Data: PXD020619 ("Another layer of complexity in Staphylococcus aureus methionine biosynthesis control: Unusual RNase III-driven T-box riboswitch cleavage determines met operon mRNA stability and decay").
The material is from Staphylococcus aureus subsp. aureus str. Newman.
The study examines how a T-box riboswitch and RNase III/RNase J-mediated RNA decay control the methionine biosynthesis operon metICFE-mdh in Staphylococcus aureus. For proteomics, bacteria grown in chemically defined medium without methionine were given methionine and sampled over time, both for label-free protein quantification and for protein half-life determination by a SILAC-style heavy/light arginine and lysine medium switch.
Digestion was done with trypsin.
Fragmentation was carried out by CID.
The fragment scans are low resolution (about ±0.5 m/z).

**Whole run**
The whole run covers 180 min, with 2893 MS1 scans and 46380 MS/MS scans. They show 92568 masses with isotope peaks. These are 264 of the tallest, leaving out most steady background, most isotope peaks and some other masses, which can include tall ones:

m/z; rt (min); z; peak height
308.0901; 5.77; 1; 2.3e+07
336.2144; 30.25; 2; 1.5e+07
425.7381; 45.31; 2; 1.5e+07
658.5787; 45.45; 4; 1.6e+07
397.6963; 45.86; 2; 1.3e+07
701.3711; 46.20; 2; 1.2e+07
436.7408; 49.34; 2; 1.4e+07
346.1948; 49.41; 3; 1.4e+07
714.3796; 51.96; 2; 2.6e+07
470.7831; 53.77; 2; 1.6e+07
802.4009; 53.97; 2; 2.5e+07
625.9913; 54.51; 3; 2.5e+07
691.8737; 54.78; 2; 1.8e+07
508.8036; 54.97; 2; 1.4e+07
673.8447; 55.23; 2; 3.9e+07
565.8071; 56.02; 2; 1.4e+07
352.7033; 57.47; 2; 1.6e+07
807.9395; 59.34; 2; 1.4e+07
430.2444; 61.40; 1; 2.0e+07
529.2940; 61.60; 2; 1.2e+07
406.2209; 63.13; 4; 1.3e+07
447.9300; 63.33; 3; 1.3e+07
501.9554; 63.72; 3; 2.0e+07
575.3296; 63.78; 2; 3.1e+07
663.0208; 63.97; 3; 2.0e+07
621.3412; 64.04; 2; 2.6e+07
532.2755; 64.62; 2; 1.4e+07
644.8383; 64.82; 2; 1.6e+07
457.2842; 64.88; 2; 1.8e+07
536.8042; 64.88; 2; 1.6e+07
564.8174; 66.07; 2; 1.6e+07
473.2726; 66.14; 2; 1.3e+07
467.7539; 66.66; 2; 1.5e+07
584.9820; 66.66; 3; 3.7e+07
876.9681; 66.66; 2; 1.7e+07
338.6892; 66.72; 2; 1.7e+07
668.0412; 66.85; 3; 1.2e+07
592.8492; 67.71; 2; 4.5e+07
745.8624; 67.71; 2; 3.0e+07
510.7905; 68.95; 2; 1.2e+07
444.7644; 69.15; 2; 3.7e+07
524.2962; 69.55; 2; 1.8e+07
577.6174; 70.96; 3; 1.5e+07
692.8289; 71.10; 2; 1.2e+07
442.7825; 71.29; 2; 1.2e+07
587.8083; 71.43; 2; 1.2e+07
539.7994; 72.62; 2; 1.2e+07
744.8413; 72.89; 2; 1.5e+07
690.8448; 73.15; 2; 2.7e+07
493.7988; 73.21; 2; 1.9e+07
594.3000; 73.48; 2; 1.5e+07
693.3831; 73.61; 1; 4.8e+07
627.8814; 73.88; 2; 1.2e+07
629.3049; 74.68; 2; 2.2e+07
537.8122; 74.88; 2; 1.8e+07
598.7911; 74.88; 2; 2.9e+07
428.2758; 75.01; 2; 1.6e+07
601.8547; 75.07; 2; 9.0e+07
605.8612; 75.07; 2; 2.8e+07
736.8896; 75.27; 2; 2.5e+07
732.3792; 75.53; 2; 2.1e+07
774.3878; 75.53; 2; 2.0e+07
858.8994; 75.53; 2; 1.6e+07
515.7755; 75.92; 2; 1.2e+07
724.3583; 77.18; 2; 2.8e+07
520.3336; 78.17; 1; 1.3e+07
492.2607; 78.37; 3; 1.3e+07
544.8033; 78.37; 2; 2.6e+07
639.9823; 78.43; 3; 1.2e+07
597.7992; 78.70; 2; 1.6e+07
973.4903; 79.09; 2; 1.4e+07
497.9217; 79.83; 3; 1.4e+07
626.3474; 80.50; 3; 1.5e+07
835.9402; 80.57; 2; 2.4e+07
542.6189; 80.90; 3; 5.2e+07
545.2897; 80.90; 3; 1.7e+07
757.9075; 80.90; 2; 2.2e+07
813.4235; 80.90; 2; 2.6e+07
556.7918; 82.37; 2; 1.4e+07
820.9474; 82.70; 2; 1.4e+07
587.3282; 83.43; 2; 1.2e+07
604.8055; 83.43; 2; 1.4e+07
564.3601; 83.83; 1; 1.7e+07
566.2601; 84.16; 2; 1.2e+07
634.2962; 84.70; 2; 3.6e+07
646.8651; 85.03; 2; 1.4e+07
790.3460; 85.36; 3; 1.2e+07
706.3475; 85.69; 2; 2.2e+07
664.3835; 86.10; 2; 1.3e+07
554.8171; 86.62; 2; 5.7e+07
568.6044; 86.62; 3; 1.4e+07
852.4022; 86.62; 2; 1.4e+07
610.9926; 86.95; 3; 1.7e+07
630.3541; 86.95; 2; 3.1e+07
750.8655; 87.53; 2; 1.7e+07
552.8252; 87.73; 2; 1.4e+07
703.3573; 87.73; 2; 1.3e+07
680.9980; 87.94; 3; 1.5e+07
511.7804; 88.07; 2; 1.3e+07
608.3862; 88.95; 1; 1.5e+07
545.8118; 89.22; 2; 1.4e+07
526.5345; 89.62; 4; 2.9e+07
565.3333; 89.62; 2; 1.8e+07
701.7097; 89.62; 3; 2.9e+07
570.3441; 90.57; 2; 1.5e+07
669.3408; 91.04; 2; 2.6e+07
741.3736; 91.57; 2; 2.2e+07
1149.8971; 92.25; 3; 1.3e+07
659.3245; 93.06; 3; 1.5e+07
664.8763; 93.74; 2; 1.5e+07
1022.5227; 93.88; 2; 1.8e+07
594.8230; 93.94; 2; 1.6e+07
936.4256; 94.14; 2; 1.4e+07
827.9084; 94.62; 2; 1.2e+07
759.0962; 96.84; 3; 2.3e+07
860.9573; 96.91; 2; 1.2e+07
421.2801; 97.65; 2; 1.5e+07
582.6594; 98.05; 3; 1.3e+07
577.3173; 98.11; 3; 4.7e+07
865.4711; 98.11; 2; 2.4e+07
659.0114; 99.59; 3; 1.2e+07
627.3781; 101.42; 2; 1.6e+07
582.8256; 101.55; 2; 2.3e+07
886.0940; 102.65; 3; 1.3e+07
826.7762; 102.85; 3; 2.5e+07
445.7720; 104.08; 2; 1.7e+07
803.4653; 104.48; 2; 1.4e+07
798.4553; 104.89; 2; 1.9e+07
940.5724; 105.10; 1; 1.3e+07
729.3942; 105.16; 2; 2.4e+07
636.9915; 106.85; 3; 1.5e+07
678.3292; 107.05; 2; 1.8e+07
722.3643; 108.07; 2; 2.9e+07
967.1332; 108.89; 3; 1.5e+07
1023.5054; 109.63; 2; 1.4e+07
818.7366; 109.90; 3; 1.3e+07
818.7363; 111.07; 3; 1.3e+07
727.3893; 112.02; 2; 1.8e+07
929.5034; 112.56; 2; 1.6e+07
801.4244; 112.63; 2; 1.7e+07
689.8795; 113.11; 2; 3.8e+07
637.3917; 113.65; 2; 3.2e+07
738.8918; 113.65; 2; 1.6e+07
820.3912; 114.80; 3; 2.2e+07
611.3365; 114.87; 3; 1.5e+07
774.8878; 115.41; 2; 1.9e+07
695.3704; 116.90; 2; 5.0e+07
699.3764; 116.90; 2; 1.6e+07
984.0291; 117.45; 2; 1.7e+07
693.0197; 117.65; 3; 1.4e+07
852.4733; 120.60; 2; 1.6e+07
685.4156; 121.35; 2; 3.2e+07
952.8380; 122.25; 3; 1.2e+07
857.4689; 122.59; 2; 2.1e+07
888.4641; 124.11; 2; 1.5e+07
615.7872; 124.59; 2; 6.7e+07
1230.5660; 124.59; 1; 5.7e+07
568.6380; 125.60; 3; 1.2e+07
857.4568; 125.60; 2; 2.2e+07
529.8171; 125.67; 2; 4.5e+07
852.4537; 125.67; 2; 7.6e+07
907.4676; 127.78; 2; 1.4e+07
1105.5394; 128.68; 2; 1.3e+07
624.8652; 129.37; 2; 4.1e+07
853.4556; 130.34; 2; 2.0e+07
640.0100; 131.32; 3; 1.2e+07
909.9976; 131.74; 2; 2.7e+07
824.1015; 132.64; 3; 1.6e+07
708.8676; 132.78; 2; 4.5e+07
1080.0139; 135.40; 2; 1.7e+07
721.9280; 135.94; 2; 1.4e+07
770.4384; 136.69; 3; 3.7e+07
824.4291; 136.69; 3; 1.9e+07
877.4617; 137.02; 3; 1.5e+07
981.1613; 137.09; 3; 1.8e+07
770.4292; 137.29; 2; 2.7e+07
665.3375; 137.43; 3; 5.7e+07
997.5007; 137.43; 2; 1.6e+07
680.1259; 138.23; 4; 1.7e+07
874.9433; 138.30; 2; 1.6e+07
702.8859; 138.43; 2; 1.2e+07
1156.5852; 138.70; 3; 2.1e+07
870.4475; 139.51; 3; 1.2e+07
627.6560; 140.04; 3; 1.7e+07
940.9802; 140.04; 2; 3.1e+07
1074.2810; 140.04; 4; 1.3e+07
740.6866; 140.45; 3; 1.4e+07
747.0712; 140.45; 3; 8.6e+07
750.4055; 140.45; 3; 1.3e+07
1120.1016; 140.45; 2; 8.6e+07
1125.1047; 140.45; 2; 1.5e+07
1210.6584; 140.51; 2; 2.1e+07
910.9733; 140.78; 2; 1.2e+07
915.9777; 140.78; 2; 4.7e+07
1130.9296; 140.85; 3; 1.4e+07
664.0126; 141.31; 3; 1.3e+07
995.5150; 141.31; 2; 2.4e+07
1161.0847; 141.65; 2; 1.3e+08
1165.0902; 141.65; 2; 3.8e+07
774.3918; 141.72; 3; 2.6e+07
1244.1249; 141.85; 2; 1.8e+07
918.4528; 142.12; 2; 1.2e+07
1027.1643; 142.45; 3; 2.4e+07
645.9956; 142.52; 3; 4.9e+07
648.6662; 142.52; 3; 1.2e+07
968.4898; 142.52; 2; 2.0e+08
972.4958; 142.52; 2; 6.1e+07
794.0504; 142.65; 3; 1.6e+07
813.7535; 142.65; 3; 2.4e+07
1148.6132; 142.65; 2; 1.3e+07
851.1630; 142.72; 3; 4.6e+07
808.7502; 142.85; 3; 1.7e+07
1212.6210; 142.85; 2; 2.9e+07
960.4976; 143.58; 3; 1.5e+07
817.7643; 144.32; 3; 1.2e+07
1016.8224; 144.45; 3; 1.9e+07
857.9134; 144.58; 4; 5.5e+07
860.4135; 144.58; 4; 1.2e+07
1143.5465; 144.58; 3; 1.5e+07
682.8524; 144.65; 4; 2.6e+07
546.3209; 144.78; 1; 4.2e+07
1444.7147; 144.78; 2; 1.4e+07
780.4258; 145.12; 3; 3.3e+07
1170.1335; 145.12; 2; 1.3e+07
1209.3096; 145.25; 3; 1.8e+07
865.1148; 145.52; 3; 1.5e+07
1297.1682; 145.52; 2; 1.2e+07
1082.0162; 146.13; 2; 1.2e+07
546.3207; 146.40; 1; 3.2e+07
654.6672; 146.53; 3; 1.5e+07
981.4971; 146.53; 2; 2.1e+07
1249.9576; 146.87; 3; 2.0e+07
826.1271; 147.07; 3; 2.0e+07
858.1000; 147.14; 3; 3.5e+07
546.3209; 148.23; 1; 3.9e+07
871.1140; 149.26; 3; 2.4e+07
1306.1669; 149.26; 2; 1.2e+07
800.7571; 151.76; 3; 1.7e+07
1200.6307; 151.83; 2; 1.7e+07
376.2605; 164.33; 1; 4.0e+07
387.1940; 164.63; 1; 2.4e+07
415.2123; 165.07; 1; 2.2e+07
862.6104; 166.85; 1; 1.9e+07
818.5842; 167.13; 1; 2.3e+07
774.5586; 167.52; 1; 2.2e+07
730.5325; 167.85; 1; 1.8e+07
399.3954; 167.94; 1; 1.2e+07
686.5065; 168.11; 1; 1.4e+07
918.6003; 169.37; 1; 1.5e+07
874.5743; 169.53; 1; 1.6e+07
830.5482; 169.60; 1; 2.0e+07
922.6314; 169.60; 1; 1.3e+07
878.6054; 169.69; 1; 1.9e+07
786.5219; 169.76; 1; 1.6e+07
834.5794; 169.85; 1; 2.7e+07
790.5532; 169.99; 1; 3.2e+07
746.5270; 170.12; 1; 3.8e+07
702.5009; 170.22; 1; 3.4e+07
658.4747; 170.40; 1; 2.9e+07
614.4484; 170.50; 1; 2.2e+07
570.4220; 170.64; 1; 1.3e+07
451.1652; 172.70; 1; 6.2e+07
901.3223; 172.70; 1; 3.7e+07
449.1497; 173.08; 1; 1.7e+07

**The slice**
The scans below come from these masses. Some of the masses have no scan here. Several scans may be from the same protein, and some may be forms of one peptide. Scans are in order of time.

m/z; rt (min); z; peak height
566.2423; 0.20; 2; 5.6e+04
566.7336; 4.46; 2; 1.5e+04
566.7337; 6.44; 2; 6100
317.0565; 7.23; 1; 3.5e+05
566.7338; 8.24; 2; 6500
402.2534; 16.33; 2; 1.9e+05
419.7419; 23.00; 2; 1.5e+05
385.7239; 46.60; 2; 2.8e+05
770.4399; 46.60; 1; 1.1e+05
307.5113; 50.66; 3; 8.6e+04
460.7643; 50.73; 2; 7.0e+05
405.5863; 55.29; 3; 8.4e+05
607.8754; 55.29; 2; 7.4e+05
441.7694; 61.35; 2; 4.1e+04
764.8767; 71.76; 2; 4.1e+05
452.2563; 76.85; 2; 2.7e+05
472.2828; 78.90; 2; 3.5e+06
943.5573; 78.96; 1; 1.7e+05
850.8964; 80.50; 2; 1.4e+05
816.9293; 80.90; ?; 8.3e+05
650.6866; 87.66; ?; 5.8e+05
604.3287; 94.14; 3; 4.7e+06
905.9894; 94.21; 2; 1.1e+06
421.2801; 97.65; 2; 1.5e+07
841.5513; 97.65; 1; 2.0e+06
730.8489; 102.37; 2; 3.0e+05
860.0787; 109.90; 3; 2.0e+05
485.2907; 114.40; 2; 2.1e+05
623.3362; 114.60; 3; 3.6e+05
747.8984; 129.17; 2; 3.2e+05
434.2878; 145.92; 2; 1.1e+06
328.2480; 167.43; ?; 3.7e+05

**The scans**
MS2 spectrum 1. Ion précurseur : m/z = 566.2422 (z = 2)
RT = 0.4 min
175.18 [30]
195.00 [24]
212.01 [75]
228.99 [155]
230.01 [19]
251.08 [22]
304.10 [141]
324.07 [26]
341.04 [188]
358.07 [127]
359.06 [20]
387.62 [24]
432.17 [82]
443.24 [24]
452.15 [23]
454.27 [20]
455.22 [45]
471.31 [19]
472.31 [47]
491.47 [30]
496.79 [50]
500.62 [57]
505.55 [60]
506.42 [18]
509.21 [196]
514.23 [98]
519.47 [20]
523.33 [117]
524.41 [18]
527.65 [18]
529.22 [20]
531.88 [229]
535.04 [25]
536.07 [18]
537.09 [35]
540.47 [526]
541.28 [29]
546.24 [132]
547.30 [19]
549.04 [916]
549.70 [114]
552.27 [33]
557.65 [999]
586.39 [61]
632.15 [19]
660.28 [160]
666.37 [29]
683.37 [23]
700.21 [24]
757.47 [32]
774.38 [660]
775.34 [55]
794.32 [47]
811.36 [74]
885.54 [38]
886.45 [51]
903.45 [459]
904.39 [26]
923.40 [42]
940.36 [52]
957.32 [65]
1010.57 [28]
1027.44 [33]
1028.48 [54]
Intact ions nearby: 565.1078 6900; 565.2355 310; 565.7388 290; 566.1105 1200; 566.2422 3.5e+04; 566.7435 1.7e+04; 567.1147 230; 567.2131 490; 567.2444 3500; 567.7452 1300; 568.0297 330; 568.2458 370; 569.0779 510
Matched peaks:
y1 +R: 175.18
y2 +E: 304.10
y3 +Q: 432.17
y4 +N: 546.24
y5 +N: 660.28
y6 +N: 774.38
y6^2: 387.62
y7 +E: 903.45
y7^2: 452.15
y8^2 +N: 509.21
b2 +NN: 228.99
b3 +E: 358.07
b6 +NNN: 700.21
b8 +QE: 957.32
y4-NH3: 529.22
b2-NH3: 212.01
b3-NH3: 341.04
b4-H2O: 454.27
b7-NH3: 811.36
b8-NH3: 940.36
precursor-H2O^2: 557.65
b3 iso1: 359.06
y4 iso1: 547.30
y6 iso1: 775.34
y7 iso1: 904.39
Best hit: NNENNNQER, probability 0.99
From: Alkaline shock protein 23 (asp23, P0A0P8)

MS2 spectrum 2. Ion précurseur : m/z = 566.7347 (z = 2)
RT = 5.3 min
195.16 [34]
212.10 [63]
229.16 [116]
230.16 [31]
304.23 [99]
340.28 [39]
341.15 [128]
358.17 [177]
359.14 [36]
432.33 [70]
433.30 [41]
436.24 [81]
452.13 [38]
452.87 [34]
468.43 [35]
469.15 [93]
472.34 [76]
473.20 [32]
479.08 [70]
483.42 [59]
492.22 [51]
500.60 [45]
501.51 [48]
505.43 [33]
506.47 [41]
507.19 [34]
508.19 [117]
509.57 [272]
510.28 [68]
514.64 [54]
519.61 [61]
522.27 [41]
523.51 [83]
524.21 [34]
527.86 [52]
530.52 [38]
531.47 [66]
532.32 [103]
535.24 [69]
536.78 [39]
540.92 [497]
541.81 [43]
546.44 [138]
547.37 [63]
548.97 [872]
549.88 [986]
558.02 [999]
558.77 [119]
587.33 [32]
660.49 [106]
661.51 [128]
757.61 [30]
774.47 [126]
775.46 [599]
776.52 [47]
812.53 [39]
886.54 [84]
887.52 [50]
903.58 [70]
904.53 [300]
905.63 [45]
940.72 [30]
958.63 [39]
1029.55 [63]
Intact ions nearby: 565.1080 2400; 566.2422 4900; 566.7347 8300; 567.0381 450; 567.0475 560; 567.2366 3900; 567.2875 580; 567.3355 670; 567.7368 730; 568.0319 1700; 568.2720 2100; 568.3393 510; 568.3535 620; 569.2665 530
Compared with scan 1, this peptide measures about 0.98 Da heavier. The peaks in common include scan 1's b2, b3, y2, y3 and y4.
Matched peaks:
y2 +ER: 304.23
y3 +Q: 432.33
y4 +N: 546.44
y5 +N(+0.98): 661.51
y6 +N: 775.46
y7 +E: 904.53
y7^2: 452.87
b2 +NN: 229.16
b3 +E: 358.17
b4 +N: 472.34
b5 +N(+0.98): 587.33
y7-H2O: 886.54
b2-NH3: 212.10
b3-H2O: 340.28
b3-NH3: 341.15
precursor-H2O^2: 558.02
b3 iso1: 359.14
b4 iso1: 473.20
y4 iso1: 547.37
y6 iso1: 776.52
y7 iso1: 905.63
Best hit: NNENN(+0.98)NQER, probability 0.70; else NNEN(+0.98)NNQER, probability 0.20; else NNENNN(+0.98)QER, probability 0.05
Localization is not certain.
From: Alkaline shock protein 23 (asp23, P0A0P8)

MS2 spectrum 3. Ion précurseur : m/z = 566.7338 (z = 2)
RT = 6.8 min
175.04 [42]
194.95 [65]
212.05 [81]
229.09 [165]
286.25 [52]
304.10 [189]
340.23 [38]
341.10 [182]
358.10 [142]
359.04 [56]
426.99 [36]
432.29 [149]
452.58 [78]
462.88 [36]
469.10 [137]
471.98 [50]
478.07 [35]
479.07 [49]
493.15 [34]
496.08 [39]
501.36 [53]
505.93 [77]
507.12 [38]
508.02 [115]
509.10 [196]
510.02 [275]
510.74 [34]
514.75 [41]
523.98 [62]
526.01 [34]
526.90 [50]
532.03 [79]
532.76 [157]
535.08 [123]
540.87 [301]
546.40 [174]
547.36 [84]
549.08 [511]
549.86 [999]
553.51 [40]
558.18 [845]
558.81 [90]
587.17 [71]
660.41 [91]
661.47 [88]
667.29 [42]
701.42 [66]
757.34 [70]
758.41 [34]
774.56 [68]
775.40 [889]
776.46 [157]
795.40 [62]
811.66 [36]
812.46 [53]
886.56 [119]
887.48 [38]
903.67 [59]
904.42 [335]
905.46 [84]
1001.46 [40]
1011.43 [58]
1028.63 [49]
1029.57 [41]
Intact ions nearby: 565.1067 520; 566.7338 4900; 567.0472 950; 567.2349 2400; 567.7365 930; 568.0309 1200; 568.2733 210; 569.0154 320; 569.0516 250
Compared with scan 1, the neutral mass is about 0.98 Da heavier. Recurring here: that scan's b2, b3, y1, y2, y3 and y4.
Matched peaks:
y1 +R: 175.04
y2 +E: 304.10
y3 +Q: 432.29
y4 +N: 546.40
y6 +NN(+0.98): 775.40
y7 +E: 904.42
y8^2 +N: 510.02
b2 +NN: 229.09
b3 +E: 358.10
b5 +NN(+0.98): 587.17
b6 +N: 701.42
y2-H2O: 286.25
y6-H2O: 757.34
y7-H2O: 886.56
y8-NH3: 1001.46
b2-NH3: 212.05
b3-H2O: 340.23
b3-NH3: 341.10
b7-NH3: 812.46
precursor-H2O^2: 558.18
y4 iso1: 547.36
y6 iso1: 776.46
y7 iso1: 905.46
Best hit: NNENN(+0.98)NQER, probability 0.70; else NNEN(+0.98)NNQER, probability 0.20; else NNENNN(+0.98)QER, probability 0.05
Localization is not certain.
From: Alkaline shock protein 23 (asp23, P0A0P8)

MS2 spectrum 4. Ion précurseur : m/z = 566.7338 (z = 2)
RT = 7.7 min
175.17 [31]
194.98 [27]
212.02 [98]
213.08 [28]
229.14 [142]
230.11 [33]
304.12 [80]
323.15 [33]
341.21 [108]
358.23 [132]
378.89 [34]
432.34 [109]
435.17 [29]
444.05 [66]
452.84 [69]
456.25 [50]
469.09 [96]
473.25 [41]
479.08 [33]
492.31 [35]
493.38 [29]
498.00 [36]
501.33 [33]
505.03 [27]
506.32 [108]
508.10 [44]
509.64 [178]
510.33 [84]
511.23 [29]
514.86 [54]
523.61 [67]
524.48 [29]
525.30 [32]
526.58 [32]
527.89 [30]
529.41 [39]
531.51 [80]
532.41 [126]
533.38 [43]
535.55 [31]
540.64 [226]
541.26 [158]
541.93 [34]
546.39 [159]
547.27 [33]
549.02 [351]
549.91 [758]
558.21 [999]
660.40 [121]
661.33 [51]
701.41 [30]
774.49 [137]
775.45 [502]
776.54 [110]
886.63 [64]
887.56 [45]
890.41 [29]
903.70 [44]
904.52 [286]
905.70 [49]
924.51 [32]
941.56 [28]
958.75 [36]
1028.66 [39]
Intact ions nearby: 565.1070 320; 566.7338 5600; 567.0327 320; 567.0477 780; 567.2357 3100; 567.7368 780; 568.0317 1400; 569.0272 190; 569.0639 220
Relative to scan 1, the neutral mass is about 0.98 Da heavier. The peaks in common include that scan's b2, b3, y1, y2, y3, y4 and y5.
Matched peaks:
y1 +R: 175.17
y2 +E: 304.12
y3 +Q: 432.34
y4 +N: 546.39
y5 +N: 660.40
y6 +N(+0.98): 775.45
y7 +E: 904.52
y7^2: 452.84
b2 +NN: 229.14
b3 +E: 358.23
b4 +N(+0.98): 473.25
b6 +NN: 701.41
y4-NH3: 529.41
b2-NH3: 212.02
b3-NH3: 341.21
b4-NH3: 456.25
precursor-H2O^2: 558.21
y4 iso1: 547.27
y5 iso1: 661.33
y6 iso1: 776.54
y7 iso1: 905.70
Best hit: NNEN(+0.98)NNQER, probability 0.95
From: Alkaline shock protein 23 (asp23, P0A0P8)

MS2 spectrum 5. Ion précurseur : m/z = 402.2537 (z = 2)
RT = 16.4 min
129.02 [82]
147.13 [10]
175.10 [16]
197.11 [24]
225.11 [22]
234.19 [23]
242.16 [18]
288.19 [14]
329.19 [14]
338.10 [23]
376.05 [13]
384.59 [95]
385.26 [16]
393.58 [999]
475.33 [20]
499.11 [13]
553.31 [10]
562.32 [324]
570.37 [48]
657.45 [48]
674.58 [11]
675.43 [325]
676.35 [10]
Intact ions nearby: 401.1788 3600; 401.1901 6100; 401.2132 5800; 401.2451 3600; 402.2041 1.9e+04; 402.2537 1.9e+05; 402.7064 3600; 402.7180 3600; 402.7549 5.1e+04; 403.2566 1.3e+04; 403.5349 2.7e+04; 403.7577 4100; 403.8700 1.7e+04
Matched peaks:
y1 +K: 147.13
y2 +S: 234.19
y5 +GAI: 475.33
y6 +S: 562.32
y7 +L: 675.43
y7^2: 338.10
b2 +KL: 242.16
b6: 570.37
y1-H2O: 129.02
b2-NH3: 225.11
precursor-H2O^2: 393.58
y7 iso1: 676.35
Best hit: KLSGAISK, probability 0.99
From: Protein RecA (recA, A6QGI4)

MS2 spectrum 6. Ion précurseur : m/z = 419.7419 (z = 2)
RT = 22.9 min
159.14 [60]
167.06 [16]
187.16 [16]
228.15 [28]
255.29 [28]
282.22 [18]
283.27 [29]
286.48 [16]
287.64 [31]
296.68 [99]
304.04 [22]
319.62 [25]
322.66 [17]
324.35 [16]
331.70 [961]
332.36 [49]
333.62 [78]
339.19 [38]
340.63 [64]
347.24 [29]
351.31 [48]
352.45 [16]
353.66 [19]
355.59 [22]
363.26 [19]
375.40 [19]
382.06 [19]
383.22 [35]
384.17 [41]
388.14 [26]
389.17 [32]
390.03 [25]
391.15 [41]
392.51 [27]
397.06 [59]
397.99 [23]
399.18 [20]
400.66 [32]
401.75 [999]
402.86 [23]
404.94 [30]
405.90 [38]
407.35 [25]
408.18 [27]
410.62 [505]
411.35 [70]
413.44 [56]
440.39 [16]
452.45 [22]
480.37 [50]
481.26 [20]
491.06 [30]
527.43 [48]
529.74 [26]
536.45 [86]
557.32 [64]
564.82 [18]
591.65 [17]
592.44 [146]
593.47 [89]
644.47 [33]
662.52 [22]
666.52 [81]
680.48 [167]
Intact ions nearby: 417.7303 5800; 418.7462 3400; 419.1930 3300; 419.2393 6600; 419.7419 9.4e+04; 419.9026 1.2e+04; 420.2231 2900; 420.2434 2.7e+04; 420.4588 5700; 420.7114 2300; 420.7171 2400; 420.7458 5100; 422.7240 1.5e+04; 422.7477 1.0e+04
Matched peaks:
y6: 680.48
b2 +AS: 159.14
y6-H2O: 662.52
y6-H2O^2: 331.70
b3-H2O: 228.15
b7-H2O: 666.52
precursor-H2O^2: 410.62
Best hit: ASSPVIEK(+8.01), probability 0.95
From: Large ribosomal subunit protein uL22 (rplV, A6QJ87)

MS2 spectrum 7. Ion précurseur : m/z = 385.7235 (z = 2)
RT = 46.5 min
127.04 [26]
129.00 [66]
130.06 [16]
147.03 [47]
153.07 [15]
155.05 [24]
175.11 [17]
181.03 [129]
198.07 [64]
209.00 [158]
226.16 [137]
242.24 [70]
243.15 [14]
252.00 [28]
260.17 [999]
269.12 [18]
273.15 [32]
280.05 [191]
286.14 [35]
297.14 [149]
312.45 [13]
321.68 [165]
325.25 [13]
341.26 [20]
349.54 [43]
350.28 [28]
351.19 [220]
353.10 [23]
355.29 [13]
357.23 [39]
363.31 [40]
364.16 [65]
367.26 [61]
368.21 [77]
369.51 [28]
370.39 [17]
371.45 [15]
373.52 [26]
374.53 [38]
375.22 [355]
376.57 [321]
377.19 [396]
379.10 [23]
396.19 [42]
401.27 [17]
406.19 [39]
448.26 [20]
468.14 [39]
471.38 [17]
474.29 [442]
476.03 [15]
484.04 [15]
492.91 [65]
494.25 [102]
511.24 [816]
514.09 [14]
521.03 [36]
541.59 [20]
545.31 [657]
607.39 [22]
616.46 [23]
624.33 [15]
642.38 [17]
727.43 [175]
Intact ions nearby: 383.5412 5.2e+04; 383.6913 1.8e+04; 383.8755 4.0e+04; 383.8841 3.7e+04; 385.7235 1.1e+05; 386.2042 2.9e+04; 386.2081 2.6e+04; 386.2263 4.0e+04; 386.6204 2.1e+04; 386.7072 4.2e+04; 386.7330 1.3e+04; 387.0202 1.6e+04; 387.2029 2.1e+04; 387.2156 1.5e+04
Matched peaks:
y1 +K: 147.03
y2 +L: 260.17
y3 +D: 375.22
y4 +V: 474.29
y5 +A: 545.31
y5^2: 273.15
y6 +A: 616.46
b1 +(+26.02)-Q: 155.05
b2 +A: 226.16
b3 +A: 297.14
b4 +V: 396.19
b5 +D: 511.24
b6 +L: 624.33
y1-H2O: 129.00
y2-H2O: 242.24
y3-H2O: 357.23
b2-NH3: 209.00
b3-NH3: 280.05
b4-NH3: 379.10
b5-NH3: 494.25
b6-NH3: 607.39
a1: 127.04
a2: 198.07
a4: 368.21
precursor-H2O^2: 377.19
Best hit: (+26.02)-QAAVDLK, probability 0.90
From: Alkaline shock protein 23 (asp23, P0A0P8)

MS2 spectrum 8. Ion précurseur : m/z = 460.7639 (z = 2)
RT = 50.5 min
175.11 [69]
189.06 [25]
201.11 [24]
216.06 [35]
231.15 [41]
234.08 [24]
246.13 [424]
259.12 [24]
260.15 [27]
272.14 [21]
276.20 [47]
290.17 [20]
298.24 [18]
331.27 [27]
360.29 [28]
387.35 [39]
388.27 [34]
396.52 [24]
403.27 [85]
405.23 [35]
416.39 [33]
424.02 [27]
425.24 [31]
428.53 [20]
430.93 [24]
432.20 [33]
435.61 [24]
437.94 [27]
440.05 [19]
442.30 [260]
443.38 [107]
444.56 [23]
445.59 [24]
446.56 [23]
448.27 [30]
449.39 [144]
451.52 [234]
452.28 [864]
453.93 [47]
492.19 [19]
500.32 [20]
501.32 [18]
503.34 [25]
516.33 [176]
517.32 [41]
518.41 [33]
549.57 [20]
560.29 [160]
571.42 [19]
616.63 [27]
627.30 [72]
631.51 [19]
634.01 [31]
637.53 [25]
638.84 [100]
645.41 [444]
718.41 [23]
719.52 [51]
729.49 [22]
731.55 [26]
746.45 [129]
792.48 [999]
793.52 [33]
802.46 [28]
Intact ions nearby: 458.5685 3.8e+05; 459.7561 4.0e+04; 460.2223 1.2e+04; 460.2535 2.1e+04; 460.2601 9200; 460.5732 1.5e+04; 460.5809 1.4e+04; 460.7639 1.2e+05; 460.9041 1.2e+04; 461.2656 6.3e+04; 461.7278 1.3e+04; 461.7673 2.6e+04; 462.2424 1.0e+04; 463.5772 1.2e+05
Matched peaks:
y1 +R: 175.11
y2 +D: 290.17
y3 +I: 403.27
y4 +I: 516.33
y5 +E: 645.41
y6 +F: 792.48
b2 +KF: 276.20
b3 +E: 405.23
b5 +II: 631.51
b6 +D: 746.45
y2-H2O: 272.14
b4-H2O: 500.32
b6-NH3: 729.49
a6: 718.41
precursor-H2O^2: 451.52
y4 iso1: 517.32
y6 iso1: 793.52
Best hit: KFEIIDR, probability 0.99
From: Alkylhydroperoxidase AhpD family protein (NWMN_2371, A0A0H3KIR5)

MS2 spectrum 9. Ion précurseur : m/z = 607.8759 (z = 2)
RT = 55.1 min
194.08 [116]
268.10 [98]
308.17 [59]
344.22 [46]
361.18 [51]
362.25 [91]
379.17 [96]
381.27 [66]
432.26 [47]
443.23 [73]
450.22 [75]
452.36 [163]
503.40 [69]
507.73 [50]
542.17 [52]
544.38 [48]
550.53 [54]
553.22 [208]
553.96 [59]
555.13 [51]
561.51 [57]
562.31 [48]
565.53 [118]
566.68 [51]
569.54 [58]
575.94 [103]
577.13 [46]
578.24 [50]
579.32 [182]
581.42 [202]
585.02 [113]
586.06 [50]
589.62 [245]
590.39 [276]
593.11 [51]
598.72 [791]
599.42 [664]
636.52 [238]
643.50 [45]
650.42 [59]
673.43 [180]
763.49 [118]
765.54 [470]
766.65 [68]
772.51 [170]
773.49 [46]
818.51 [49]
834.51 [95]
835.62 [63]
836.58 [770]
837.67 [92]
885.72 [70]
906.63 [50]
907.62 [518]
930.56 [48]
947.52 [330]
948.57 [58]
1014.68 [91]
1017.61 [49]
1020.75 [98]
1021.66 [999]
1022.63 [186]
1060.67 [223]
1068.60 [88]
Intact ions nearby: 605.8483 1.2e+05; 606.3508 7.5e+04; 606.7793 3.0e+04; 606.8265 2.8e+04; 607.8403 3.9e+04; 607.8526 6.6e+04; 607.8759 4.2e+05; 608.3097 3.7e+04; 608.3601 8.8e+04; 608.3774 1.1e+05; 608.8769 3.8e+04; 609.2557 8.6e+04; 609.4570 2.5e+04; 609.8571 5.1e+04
Matched peaks:
y3 +ILK(+8.01): 381.27
y4 +A: 452.36
y5 +I: 565.53
y6 +A: 636.52
y7 +E: 765.54
y8 +A: 836.58
y9 +A: 907.62
y10 +N: 1021.66
b2 +GK(+8.01): 194.08
b3 +N: 308.17
b4 +A: 379.17
b5 +A: 450.22
b6 +E: 579.32
b7 +A: 650.42
b8 +I: 763.49
b9 +A: 834.51
b10 +I: 947.52
b11 +L: 1060.67
y8-H2O: 818.51
b4-H2O: 361.18
b4-NH3: 362.25
b5-H2O: 432.26
b10-NH3: 930.56
precursor-H2O^2: 598.72
y5 iso1: 566.68
y7 iso1: 766.65
b9 iso1: 835.62
y8 iso1: 837.67
b10 iso1: 948.57
y10 iso1: 1022.63
Best hit: GK(+8.01)NAAEAIAILK(+8.01), probability 0.99
From: Large ribosomal subunit protein uL22 (rplV, A6QJ87)

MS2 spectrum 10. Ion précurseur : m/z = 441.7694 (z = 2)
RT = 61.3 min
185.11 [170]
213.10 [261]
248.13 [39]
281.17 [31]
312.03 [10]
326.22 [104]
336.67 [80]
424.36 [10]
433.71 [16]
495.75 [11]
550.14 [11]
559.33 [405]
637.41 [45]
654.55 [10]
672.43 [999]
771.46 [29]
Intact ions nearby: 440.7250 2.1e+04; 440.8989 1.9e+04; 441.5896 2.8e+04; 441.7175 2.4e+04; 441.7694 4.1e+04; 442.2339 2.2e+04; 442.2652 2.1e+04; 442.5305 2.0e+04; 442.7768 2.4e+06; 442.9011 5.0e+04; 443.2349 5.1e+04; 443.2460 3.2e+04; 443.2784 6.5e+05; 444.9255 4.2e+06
Matched peaks:
y2 +TK: 248.13
y6: 672.43
y6^2: 336.67
b3 +IPD: 326.22
Best hit: IPDVLPTK, probability 0.35
From: DNA gyrase subunit A (gyrA, I7BB61), if the peptide is right

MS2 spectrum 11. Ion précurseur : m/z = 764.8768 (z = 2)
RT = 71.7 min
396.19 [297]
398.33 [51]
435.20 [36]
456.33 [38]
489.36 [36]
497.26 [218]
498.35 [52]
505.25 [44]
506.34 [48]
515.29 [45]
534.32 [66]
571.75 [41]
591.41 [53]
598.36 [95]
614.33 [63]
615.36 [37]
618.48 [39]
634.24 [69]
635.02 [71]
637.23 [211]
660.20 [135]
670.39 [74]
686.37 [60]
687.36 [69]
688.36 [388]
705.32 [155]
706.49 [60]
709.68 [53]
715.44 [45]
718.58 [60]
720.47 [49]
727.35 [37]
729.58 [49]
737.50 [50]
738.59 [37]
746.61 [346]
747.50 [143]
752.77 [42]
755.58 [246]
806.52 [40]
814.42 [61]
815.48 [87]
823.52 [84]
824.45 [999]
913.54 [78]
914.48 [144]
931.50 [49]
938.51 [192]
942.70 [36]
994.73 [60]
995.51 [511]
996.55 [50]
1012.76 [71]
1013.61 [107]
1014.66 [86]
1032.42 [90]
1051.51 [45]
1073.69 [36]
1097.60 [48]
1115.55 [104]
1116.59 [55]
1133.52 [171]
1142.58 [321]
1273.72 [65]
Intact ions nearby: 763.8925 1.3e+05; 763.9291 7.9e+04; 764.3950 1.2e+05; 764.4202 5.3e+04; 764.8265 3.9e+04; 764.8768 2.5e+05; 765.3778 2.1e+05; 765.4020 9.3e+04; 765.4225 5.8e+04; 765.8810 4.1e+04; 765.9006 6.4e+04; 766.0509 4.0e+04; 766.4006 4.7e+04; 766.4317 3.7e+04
Matched peaks:
y4: 396.19
y5 +T: 497.26
y6 +T: 598.36
y7 +E: 727.35
y8 +P: 824.45
y9 +N: 938.51
y10 +G: 995.51
y11 +F: 1142.58
y11^2: 571.75
y12 +M: 1273.72
y12^2: 637.23
y14^2 +GV: 715.44
b5: 534.32
b6 +G: 591.41
b7 +N: 705.32
b9 +PE: 931.50
b10 +T: 1032.42
b11 +T: 1133.52
b7-H2O: 687.36
b7-NH3: 688.36
b9-NH3: 914.48
b11-H2O: 1115.55
a5: 506.34
b7 iso1: 706.49
y10 iso1: 996.55
Best hit: VGVMFGNPETTPGGR(+10.01), probability 0.99
From: Protein RecA (recA, A6QGI4)

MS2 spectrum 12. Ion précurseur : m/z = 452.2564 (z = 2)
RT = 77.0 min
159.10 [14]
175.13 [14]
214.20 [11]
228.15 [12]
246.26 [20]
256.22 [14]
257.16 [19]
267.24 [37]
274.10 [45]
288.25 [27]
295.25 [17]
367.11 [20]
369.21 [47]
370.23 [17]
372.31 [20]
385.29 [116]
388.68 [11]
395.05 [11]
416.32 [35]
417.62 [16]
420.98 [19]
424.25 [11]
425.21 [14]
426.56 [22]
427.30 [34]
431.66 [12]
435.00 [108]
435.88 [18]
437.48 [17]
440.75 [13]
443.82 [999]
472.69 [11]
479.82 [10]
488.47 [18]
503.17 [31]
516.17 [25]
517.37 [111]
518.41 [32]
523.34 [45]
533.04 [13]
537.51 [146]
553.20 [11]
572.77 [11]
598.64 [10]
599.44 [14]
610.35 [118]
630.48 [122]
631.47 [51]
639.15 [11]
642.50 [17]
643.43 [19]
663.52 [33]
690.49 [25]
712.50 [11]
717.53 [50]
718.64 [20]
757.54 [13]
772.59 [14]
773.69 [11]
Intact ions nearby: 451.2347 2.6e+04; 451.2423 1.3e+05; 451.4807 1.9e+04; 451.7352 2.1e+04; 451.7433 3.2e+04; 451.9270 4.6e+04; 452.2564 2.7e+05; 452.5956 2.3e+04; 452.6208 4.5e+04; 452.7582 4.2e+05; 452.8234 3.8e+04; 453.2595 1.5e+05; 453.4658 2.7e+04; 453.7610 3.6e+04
Matched peaks:
y2 +LR: 288.25
y3 +Q: 416.32
y4 +T: 517.37
y5 +I: 630.48
y6 +S: 717.53
b2 +WS: 274.10
b3-H2O: 369.21
b3-H2O iso1: 370.23
y4 iso1: 518.41
y5 iso1: 631.47
y6 iso1: 718.64
Best hit: WSITQLR, probability 0.50; else WSITQIR, probability 0.50
Mass alone cannot separate the I and L versions.
From: Uncharacterized protein (NWMN_0990, A0A0H3K812)

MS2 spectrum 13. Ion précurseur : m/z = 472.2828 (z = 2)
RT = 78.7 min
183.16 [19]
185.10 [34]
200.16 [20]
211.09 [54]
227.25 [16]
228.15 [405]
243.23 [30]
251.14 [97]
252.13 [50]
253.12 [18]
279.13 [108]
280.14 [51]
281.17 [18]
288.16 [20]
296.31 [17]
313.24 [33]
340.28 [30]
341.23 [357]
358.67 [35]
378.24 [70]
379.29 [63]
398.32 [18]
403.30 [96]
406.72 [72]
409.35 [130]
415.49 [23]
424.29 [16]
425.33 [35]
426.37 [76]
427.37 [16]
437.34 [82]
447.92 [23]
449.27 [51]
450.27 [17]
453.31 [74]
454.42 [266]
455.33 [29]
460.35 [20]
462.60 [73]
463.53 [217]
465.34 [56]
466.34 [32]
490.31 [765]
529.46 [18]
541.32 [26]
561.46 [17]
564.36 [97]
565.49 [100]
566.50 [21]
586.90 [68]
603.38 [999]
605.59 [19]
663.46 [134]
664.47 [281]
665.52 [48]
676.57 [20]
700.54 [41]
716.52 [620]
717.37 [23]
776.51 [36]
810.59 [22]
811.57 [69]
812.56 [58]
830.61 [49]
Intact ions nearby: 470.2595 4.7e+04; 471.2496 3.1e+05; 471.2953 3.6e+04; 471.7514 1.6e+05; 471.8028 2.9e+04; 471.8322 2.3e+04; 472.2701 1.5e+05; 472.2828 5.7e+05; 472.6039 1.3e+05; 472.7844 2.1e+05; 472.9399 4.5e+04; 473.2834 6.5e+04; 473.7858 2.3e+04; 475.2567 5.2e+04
Matched peaks:
y2 +RL: 288.16
y3 +D: 403.30
y4 +S: 490.31
y5 +I: 603.38
y6 +I: 716.52
y7 +N: 830.61
b2 +LN: 228.15
b3 +I: 341.23
b4 +I: 454.42
b5 +S: 541.32
b2-NH3: 211.09
b4-NH3: 437.34
a2: 200.16
a3: 313.24
a4: 426.37
precursor-H2O^2: 463.53
b4 iso1: 455.33
y6 iso1: 717.37
Best hit: LNIISDRL, probability 0.99
From: Alkylhydroperoxidase AhpD family protein (NWMN_2371, A0A0H3KIR5)

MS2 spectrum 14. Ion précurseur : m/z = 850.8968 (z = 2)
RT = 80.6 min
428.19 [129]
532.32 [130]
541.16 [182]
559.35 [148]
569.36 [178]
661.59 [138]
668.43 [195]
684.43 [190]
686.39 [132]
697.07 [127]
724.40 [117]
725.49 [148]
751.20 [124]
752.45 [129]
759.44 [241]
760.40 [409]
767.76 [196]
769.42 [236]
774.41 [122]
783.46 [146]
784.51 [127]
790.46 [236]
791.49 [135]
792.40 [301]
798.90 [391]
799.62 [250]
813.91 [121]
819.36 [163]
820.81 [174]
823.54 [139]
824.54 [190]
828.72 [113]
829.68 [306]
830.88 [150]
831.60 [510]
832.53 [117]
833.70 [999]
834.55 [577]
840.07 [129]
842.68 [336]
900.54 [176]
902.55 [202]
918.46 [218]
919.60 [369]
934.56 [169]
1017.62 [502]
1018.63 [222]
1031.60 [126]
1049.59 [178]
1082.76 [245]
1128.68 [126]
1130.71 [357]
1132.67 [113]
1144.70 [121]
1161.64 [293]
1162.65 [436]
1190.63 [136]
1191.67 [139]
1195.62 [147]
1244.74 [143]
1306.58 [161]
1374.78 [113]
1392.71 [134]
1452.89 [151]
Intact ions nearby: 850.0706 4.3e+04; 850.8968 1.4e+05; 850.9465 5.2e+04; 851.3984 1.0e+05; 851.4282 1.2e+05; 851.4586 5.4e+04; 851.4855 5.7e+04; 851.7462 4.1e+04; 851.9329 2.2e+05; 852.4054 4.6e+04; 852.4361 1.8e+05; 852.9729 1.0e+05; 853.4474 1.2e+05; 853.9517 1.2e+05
Matched peaks:
y5: 559.35
y8 +EET: 918.46
y9 +V: 1017.62
y10 +D: 1132.67
b6: 569.36
b7 +D: 684.43
b8 +V: 783.46
y8-H2O: 900.54
y9 iso1: 1018.63
Best hit: (+26.02)-LGISDGDVEETEDAPK, probability 0.35
From: Protein RecA (recA, A6QGI4), if the peptide is right

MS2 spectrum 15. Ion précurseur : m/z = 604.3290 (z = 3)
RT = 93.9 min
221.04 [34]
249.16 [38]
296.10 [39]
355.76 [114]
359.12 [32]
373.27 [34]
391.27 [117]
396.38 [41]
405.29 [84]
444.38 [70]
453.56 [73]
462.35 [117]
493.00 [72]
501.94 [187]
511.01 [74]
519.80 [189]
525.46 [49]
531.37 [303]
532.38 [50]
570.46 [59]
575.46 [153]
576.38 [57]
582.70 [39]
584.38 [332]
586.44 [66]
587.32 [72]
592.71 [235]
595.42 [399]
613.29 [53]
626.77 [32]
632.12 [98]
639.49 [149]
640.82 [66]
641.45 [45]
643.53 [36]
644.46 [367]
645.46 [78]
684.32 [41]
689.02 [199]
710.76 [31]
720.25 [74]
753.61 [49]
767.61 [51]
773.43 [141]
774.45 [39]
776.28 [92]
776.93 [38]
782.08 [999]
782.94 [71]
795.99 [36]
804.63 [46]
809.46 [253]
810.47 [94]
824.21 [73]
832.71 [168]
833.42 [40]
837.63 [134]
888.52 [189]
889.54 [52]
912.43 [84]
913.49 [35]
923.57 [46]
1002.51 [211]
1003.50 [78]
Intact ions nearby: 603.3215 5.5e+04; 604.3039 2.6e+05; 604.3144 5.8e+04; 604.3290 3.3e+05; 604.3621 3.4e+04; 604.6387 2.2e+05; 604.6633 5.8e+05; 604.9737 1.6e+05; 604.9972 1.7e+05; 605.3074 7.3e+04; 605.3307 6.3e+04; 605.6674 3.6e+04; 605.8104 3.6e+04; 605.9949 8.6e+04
Matched peaks:
y3 +LIK: 373.27
y4 +A: 444.38
y5 +S: 531.37
y6 +L: 644.46
y7 +E: 773.43
y8 +D: 888.52
y9 +N: 1002.51
y9^2: 501.94
y12^2 +SPV: 643.53
y15^2 +IHQ: 832.71
b5: 613.29
b6^2 +P: 355.76
b7 +V: 809.46
b7^2: 405.29
b8 +N: 923.57
b8^2: 462.35
b9^2 +D: 519.80
b10^2 +E: 584.38
b11^2 +L: 640.82
b12^2 +S: 684.32
b10-H2O^2: 575.46
y14^2 or b14^2: 776.28
y5 iso1: 532.38
y6 iso1: 645.46
y7 iso1: 774.45
b7 iso1: 810.47
y8 iso1: 889.54
y9 iso1: 1003.50
Best hit: FIHQSPVNDELSALIK, probability 0.99
From: Alkylhydroperoxidase AhpD family protein (NWMN_2371, A0A0H3KIR5)

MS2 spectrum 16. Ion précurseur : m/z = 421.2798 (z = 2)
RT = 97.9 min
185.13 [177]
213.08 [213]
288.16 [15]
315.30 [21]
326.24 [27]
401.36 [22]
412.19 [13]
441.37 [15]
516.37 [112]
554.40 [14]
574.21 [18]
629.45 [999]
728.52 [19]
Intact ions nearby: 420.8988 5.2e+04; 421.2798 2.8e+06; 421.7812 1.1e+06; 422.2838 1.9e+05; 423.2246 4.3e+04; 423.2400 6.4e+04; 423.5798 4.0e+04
Matched peaks:
y2 +IR: 288.16
y3 +L: 401.36
y4 +D: 516.37
y5 +L: 629.45
y5^2: 315.30
b2 +LV: 213.08
b3 +L: 326.24
b4 +D: 441.37
b5 +L: 554.40
a2: 185.13
Best hit: LVLDLIR, probability 0.99
From: Large ribosomal subunit protein uL22 (rplV, A6QJ87)

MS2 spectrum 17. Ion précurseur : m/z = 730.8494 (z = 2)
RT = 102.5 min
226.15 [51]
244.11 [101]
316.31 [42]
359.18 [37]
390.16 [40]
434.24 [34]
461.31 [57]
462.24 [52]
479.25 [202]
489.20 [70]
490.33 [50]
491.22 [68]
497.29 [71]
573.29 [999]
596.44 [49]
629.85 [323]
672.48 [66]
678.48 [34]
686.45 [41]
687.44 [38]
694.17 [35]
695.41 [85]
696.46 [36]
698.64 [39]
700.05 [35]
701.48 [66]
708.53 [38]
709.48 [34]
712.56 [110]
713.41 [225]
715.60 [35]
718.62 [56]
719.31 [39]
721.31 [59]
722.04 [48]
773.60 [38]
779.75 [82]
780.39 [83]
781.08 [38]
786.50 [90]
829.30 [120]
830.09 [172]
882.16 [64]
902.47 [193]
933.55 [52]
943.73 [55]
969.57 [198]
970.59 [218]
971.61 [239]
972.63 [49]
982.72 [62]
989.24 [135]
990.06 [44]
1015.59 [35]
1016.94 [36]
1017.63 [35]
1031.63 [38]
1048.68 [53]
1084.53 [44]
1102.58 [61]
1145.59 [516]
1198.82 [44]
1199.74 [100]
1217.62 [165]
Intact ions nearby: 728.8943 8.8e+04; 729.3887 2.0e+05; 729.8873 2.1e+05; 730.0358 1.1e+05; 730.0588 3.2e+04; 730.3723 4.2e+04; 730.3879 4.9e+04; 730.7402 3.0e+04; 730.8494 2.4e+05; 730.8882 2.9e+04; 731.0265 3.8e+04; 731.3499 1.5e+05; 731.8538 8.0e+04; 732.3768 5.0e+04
Matched peaks:
y2 +PK: 244.11
y3 +D: 359.18
y6 +EIA: 672.48
y7 +N: 786.50
y8 +F: 933.55
y9 +D: 1048.68
y10 +P: 1145.59
y10^2: 573.29
y11^2 +L: 629.85
b3 +SDL: 316.31
b10: 1102.58
b11 +D: 1217.62
y2-H2O: 226.15
b10-H2O: 1084.53
b11-H2O: 1199.74
precursor-H2O^2: 722.04
Best hit: SDLPDFNEIADPK, probability 0.99
From: 16S rRNA (cytosine(967)-C(5))-methyltransferase (NWMN_1127, A0A0H3KCD6)

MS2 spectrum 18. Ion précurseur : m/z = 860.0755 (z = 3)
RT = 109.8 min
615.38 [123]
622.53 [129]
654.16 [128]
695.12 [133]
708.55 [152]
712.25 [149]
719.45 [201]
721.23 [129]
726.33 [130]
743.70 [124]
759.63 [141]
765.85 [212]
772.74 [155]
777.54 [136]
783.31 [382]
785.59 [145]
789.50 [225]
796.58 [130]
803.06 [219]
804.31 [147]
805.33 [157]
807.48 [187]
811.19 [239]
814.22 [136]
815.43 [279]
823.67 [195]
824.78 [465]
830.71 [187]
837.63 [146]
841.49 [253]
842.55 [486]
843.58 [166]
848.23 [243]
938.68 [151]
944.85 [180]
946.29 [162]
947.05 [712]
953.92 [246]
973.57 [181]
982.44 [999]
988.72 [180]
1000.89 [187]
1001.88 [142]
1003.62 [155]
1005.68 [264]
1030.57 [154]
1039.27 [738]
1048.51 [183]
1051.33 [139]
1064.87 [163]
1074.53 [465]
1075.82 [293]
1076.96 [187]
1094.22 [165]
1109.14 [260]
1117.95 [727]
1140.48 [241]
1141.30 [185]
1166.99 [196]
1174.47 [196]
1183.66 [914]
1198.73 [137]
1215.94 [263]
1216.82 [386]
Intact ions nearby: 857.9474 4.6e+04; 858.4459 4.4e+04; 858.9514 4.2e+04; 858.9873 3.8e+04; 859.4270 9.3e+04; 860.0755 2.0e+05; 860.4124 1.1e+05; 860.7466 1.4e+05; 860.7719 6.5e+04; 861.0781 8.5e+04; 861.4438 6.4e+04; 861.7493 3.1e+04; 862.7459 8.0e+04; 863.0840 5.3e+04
Matched peaks:
y9: 1048.51
y12^2 +N(+0.98)YD: 721.23
y16^2: 947.05
y17^2 +A: 982.44
y18^2 +L: 1039.27
y19^2 +A: 1074.53
y21^2 +MS: 1183.66
b6: 615.38
b13^2: 708.55
b14^2 +D: 765.85
b21^2: 1166.99
b22^2 +V: 1216.82
y20^2 or b20^2: 1117.95
Best hit: VLMSALANAEHN(+0.98)YDMNTDELVVK, probability 0.50; else VLMSALAN(+0.98)AEHNYDMNTDELVVK, probability 0.40
Localization is not certain.
From: Large ribosomal subunit protein uL22 (rplV, A6QJ87)

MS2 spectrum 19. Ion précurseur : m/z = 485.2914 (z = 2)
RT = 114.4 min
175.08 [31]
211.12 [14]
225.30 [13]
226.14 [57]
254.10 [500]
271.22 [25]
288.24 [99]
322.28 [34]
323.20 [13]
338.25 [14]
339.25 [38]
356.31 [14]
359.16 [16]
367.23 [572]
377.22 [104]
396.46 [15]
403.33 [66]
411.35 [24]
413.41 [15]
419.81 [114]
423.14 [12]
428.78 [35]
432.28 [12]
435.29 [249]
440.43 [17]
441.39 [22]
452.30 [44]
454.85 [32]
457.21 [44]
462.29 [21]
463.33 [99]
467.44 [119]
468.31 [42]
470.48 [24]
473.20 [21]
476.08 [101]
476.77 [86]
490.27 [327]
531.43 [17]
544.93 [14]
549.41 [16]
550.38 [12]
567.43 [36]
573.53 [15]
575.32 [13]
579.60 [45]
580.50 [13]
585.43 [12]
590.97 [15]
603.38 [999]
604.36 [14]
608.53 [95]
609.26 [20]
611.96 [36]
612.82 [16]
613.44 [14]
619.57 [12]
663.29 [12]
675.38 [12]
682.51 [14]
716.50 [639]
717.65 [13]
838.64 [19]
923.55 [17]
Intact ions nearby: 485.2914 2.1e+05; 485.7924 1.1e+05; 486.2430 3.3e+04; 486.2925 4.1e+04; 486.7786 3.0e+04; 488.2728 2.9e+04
Against scan 13, this peptide measures about 26.02 Da heavier. Shared peaks include that scan's y2, y3, y4, y5 and y6. Shifted by that mass: that scan's b2 to 254.10, b3 to 367.23, b5 to 567.43.
Matched peaks:
y2 +RL: 288.24
y3 +D: 403.33
y4 +S: 490.27
y5 +I: 603.38
y6 +I: 716.50
b2 +(+26.02)-LN: 254.10
b3 +I: 367.23
b5 +IS: 567.43
b7^2 +DR: 419.81
y2-NH3: 271.22
y4-NH3: 473.20
b4-H2O: 462.29
b4-NH3: 463.33
a2: 226.14
a3: 339.25
a4: 452.30
precursor-H2O^2: 476.08
y5 iso1: 604.36
y6 iso1: 717.65
Best hit: (+26.02)-LNIISDRL, probability 0.75
From: Alkylhydroperoxidase AhpD family protein (NWMN_2371, A0A0H3KIR5), if the peptide is right

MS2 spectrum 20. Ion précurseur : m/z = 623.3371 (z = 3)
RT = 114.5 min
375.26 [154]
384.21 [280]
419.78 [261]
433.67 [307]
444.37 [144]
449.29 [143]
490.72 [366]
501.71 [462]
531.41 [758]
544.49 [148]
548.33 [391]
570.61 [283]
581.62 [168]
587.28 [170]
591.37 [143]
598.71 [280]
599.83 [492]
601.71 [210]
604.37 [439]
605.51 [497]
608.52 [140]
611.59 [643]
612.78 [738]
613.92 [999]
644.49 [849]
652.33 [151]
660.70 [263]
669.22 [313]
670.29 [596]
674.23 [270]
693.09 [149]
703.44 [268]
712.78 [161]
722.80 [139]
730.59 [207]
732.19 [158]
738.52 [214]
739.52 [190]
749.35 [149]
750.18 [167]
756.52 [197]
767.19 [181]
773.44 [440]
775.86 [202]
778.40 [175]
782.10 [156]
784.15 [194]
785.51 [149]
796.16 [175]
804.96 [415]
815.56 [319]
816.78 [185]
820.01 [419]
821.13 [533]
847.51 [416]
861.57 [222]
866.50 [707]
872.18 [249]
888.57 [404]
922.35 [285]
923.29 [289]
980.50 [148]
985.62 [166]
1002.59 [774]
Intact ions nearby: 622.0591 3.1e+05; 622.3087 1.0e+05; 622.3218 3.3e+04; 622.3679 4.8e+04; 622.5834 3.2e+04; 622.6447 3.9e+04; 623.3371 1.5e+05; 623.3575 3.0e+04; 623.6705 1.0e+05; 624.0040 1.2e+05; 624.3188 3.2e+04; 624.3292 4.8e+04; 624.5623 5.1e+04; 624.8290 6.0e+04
Matched peaks:
y4: 444.37
y5 +S: 531.41
y6 +L: 644.49
y7 +E: 773.44
y8 +D: 888.57
y9 +N: 1002.59
y9^2: 501.71
y11^2 +PV: 599.83
y14^2 +HQS: 775.86
b5: 670.29
b6^2 +P: 384.21
b7 +V: 866.50
b8 +N: 980.50
b8^2: 490.72
b9^2 +D: 548.33
b10^2 +E: 612.78
b11^2 +L: 669.22
b14^2 +SAL: 804.96
b15^2 +I: 861.57
y7-NH3: 756.52
b5-H2O: 652.33
Best hit: (+57.02)-FIHQSPVNDELSALIK, probability 0.35; else FIH(+57.02)QSPVNDELSALIK, probability 0.15
Localization is not certain.
From: Alkylhydroperoxidase AhpD family protein (NWMN_2371, A0A0H3KIR5), if the peptide is right

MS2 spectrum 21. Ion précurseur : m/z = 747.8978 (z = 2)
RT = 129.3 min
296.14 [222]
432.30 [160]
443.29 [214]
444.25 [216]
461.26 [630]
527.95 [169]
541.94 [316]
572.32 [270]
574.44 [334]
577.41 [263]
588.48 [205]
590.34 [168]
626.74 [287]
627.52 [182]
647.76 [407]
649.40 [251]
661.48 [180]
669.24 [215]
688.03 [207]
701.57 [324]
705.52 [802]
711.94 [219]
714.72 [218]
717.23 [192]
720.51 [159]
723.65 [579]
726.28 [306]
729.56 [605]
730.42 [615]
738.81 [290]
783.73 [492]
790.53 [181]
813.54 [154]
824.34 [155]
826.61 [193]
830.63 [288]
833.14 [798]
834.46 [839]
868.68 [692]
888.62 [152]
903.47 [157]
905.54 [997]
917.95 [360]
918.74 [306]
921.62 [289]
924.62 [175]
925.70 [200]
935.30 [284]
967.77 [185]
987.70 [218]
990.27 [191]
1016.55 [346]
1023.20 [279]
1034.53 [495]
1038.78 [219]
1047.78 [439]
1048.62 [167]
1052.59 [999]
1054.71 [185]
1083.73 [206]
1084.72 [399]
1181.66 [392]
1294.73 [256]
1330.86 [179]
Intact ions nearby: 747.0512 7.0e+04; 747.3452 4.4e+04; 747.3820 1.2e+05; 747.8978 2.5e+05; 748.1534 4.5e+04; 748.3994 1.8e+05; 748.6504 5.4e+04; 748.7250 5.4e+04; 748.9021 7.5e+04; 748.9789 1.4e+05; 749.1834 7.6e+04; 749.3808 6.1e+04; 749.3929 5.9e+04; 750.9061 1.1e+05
Matched peaks:
y4: 461.26
y5 +L: 574.44
y6 +M: 705.52
y7 +E: 834.46
y8 +A: 905.54
y9 +F: 1052.59
y10 +E: 1181.66
y11 +L: 1294.73
y11^2: 647.76
b4: 443.29
b5 +F: 590.34
b6 +A: 661.48
b7 +E: 790.53
b8 +M: 921.62
b9 +L: 1034.53
b5-H2O: 572.32
b8-H2O: 903.47
b9-H2O: 1016.55
y4-NH3 or y8-H2O^2: 444.25
precursor-H2O^2: 738.81
Best hit: VTLEFAEMLNSIK, probability 0.99
From: Alkylhydroperoxidase AhpD family protein (NWMN_2371, A0A0H3KIR5)

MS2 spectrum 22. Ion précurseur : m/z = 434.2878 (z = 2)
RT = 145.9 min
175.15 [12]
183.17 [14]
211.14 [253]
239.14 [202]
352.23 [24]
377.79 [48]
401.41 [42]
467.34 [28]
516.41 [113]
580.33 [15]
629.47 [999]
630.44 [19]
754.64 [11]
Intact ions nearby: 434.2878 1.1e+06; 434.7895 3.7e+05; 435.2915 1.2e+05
Matched peaks: nothing assigned
Best hit: no peptide assigned

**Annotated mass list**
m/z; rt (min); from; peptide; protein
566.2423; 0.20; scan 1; NNENNNQER; asp23
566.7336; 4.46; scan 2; NNENN(+0.98)NQER (site uncertain); asp23
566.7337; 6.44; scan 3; NNENN(+0.98)NQER (site uncertain); asp23
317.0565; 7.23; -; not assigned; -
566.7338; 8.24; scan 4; NNEN(+0.98)NNQER; asp23
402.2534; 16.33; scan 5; KLSGAISK; recA
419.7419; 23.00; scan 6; ASSPVIEK(+8.01); rplV
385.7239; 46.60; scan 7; (+26.02)-QAAVDLK; asp23
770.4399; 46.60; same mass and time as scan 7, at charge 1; (+26.02)-QAAVDLK; asp23
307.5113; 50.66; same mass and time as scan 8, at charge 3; KFEIIDR; Alkylhydroperoxidase AhpD family protein (A0A0H3KIR5)
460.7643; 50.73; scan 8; KFEIIDR; Alkylhydroperoxidase AhpD family protein (A0A0H3KIR5)
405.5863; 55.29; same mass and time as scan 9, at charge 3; GK(+8.01)NAAEAIAILK(+8.01); rplV
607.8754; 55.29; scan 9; GK(+8.01)NAAEAIAILK(+8.01); rplV
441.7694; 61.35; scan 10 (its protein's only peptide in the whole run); IPDVLPTK (only a guess); gyrA, if the peptide is right (rests on one peptide)
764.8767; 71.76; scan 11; VGVMFGNPETTPGGR(+10.01); recA
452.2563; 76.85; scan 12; WSITQLR (I or L uncertain); Uncharacterized protein (A0A0H3K812)
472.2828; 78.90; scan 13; LNIISDRL; Alkylhydroperoxidase AhpD family protein (A0A0H3KIR5)
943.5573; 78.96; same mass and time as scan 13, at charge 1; LNIISDRL; Alkylhydroperoxidase AhpD family protein (A0A0H3KIR5)
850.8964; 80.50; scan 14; (+26.02)-LGISDGDVEETEDAPK (only a guess); recA, if the peptide is right
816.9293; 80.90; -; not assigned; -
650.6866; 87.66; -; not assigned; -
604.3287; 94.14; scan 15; FIHQSPVNDELSALIK; Alkylhydroperoxidase AhpD family protein (A0A0H3KIR5)
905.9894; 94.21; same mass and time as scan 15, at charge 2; FIHQSPVNDELSALIK; Alkylhydroperoxidase AhpD family protein (A0A0H3KIR5)
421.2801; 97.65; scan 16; LVLDLIR; rplV
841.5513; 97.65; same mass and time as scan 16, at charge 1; LVLDLIR; rplV
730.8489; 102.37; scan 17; SDLPDFNEIADPK; 16S rRNA (cytosine(967)-C(5))-methyltransferase (A0A0H3KCD6)
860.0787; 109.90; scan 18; VLMSALANAEHN(+0.98)YDMNTDELVVK (site uncertain); rplV
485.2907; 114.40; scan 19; (+26.02)-LNIISDRL (uncertain); Alkylhydroperoxidase AhpD family protein (A0A0H3KIR5), if the peptide is right
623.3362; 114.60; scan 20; (+57.02)-FIHQSPVNDELSALIK (only a guess); Alkylhydroperoxidase AhpD family protein (A0A0H3KIR5), if the peptide is right
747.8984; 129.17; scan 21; VTLEFAEMLNSIK; Alkylhydroperoxidase AhpD family protein (A0A0H3KIR5)
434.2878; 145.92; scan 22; not assigned; -
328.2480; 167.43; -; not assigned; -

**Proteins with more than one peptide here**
- Scans 1, 2, 3, 4 and 7: 2 peptides of Alkaline shock protein 23 (asp23, P0A0P8). These scans cover residues 96-102 and 157-165 of its 169 residues.
- Scans 5 and 11: 2 peptides of Protein RecA (recA, A6QGI4). These scans cover residues 176-183 and 198-212 of its 347 residues. Scan 14 may belong here too.
- Scans 6, 9, 16 and 18: 4 peptides of Large ribosomal subunit protein uL22 (rplV, A6QJ87). These scans cover residues 19-37 and 42-72 of its 117 residues.
- Scans 8, 13, 15 and 21: 4 peptides of Alkylhydroperoxidase AhpD family protein (NWMN_2371, A0A0H3KIR5). These scans cover residues 22-37, 85-97, 101-107 and 133-140 of its 140 residues. Scans 19 and 20 may belong here too.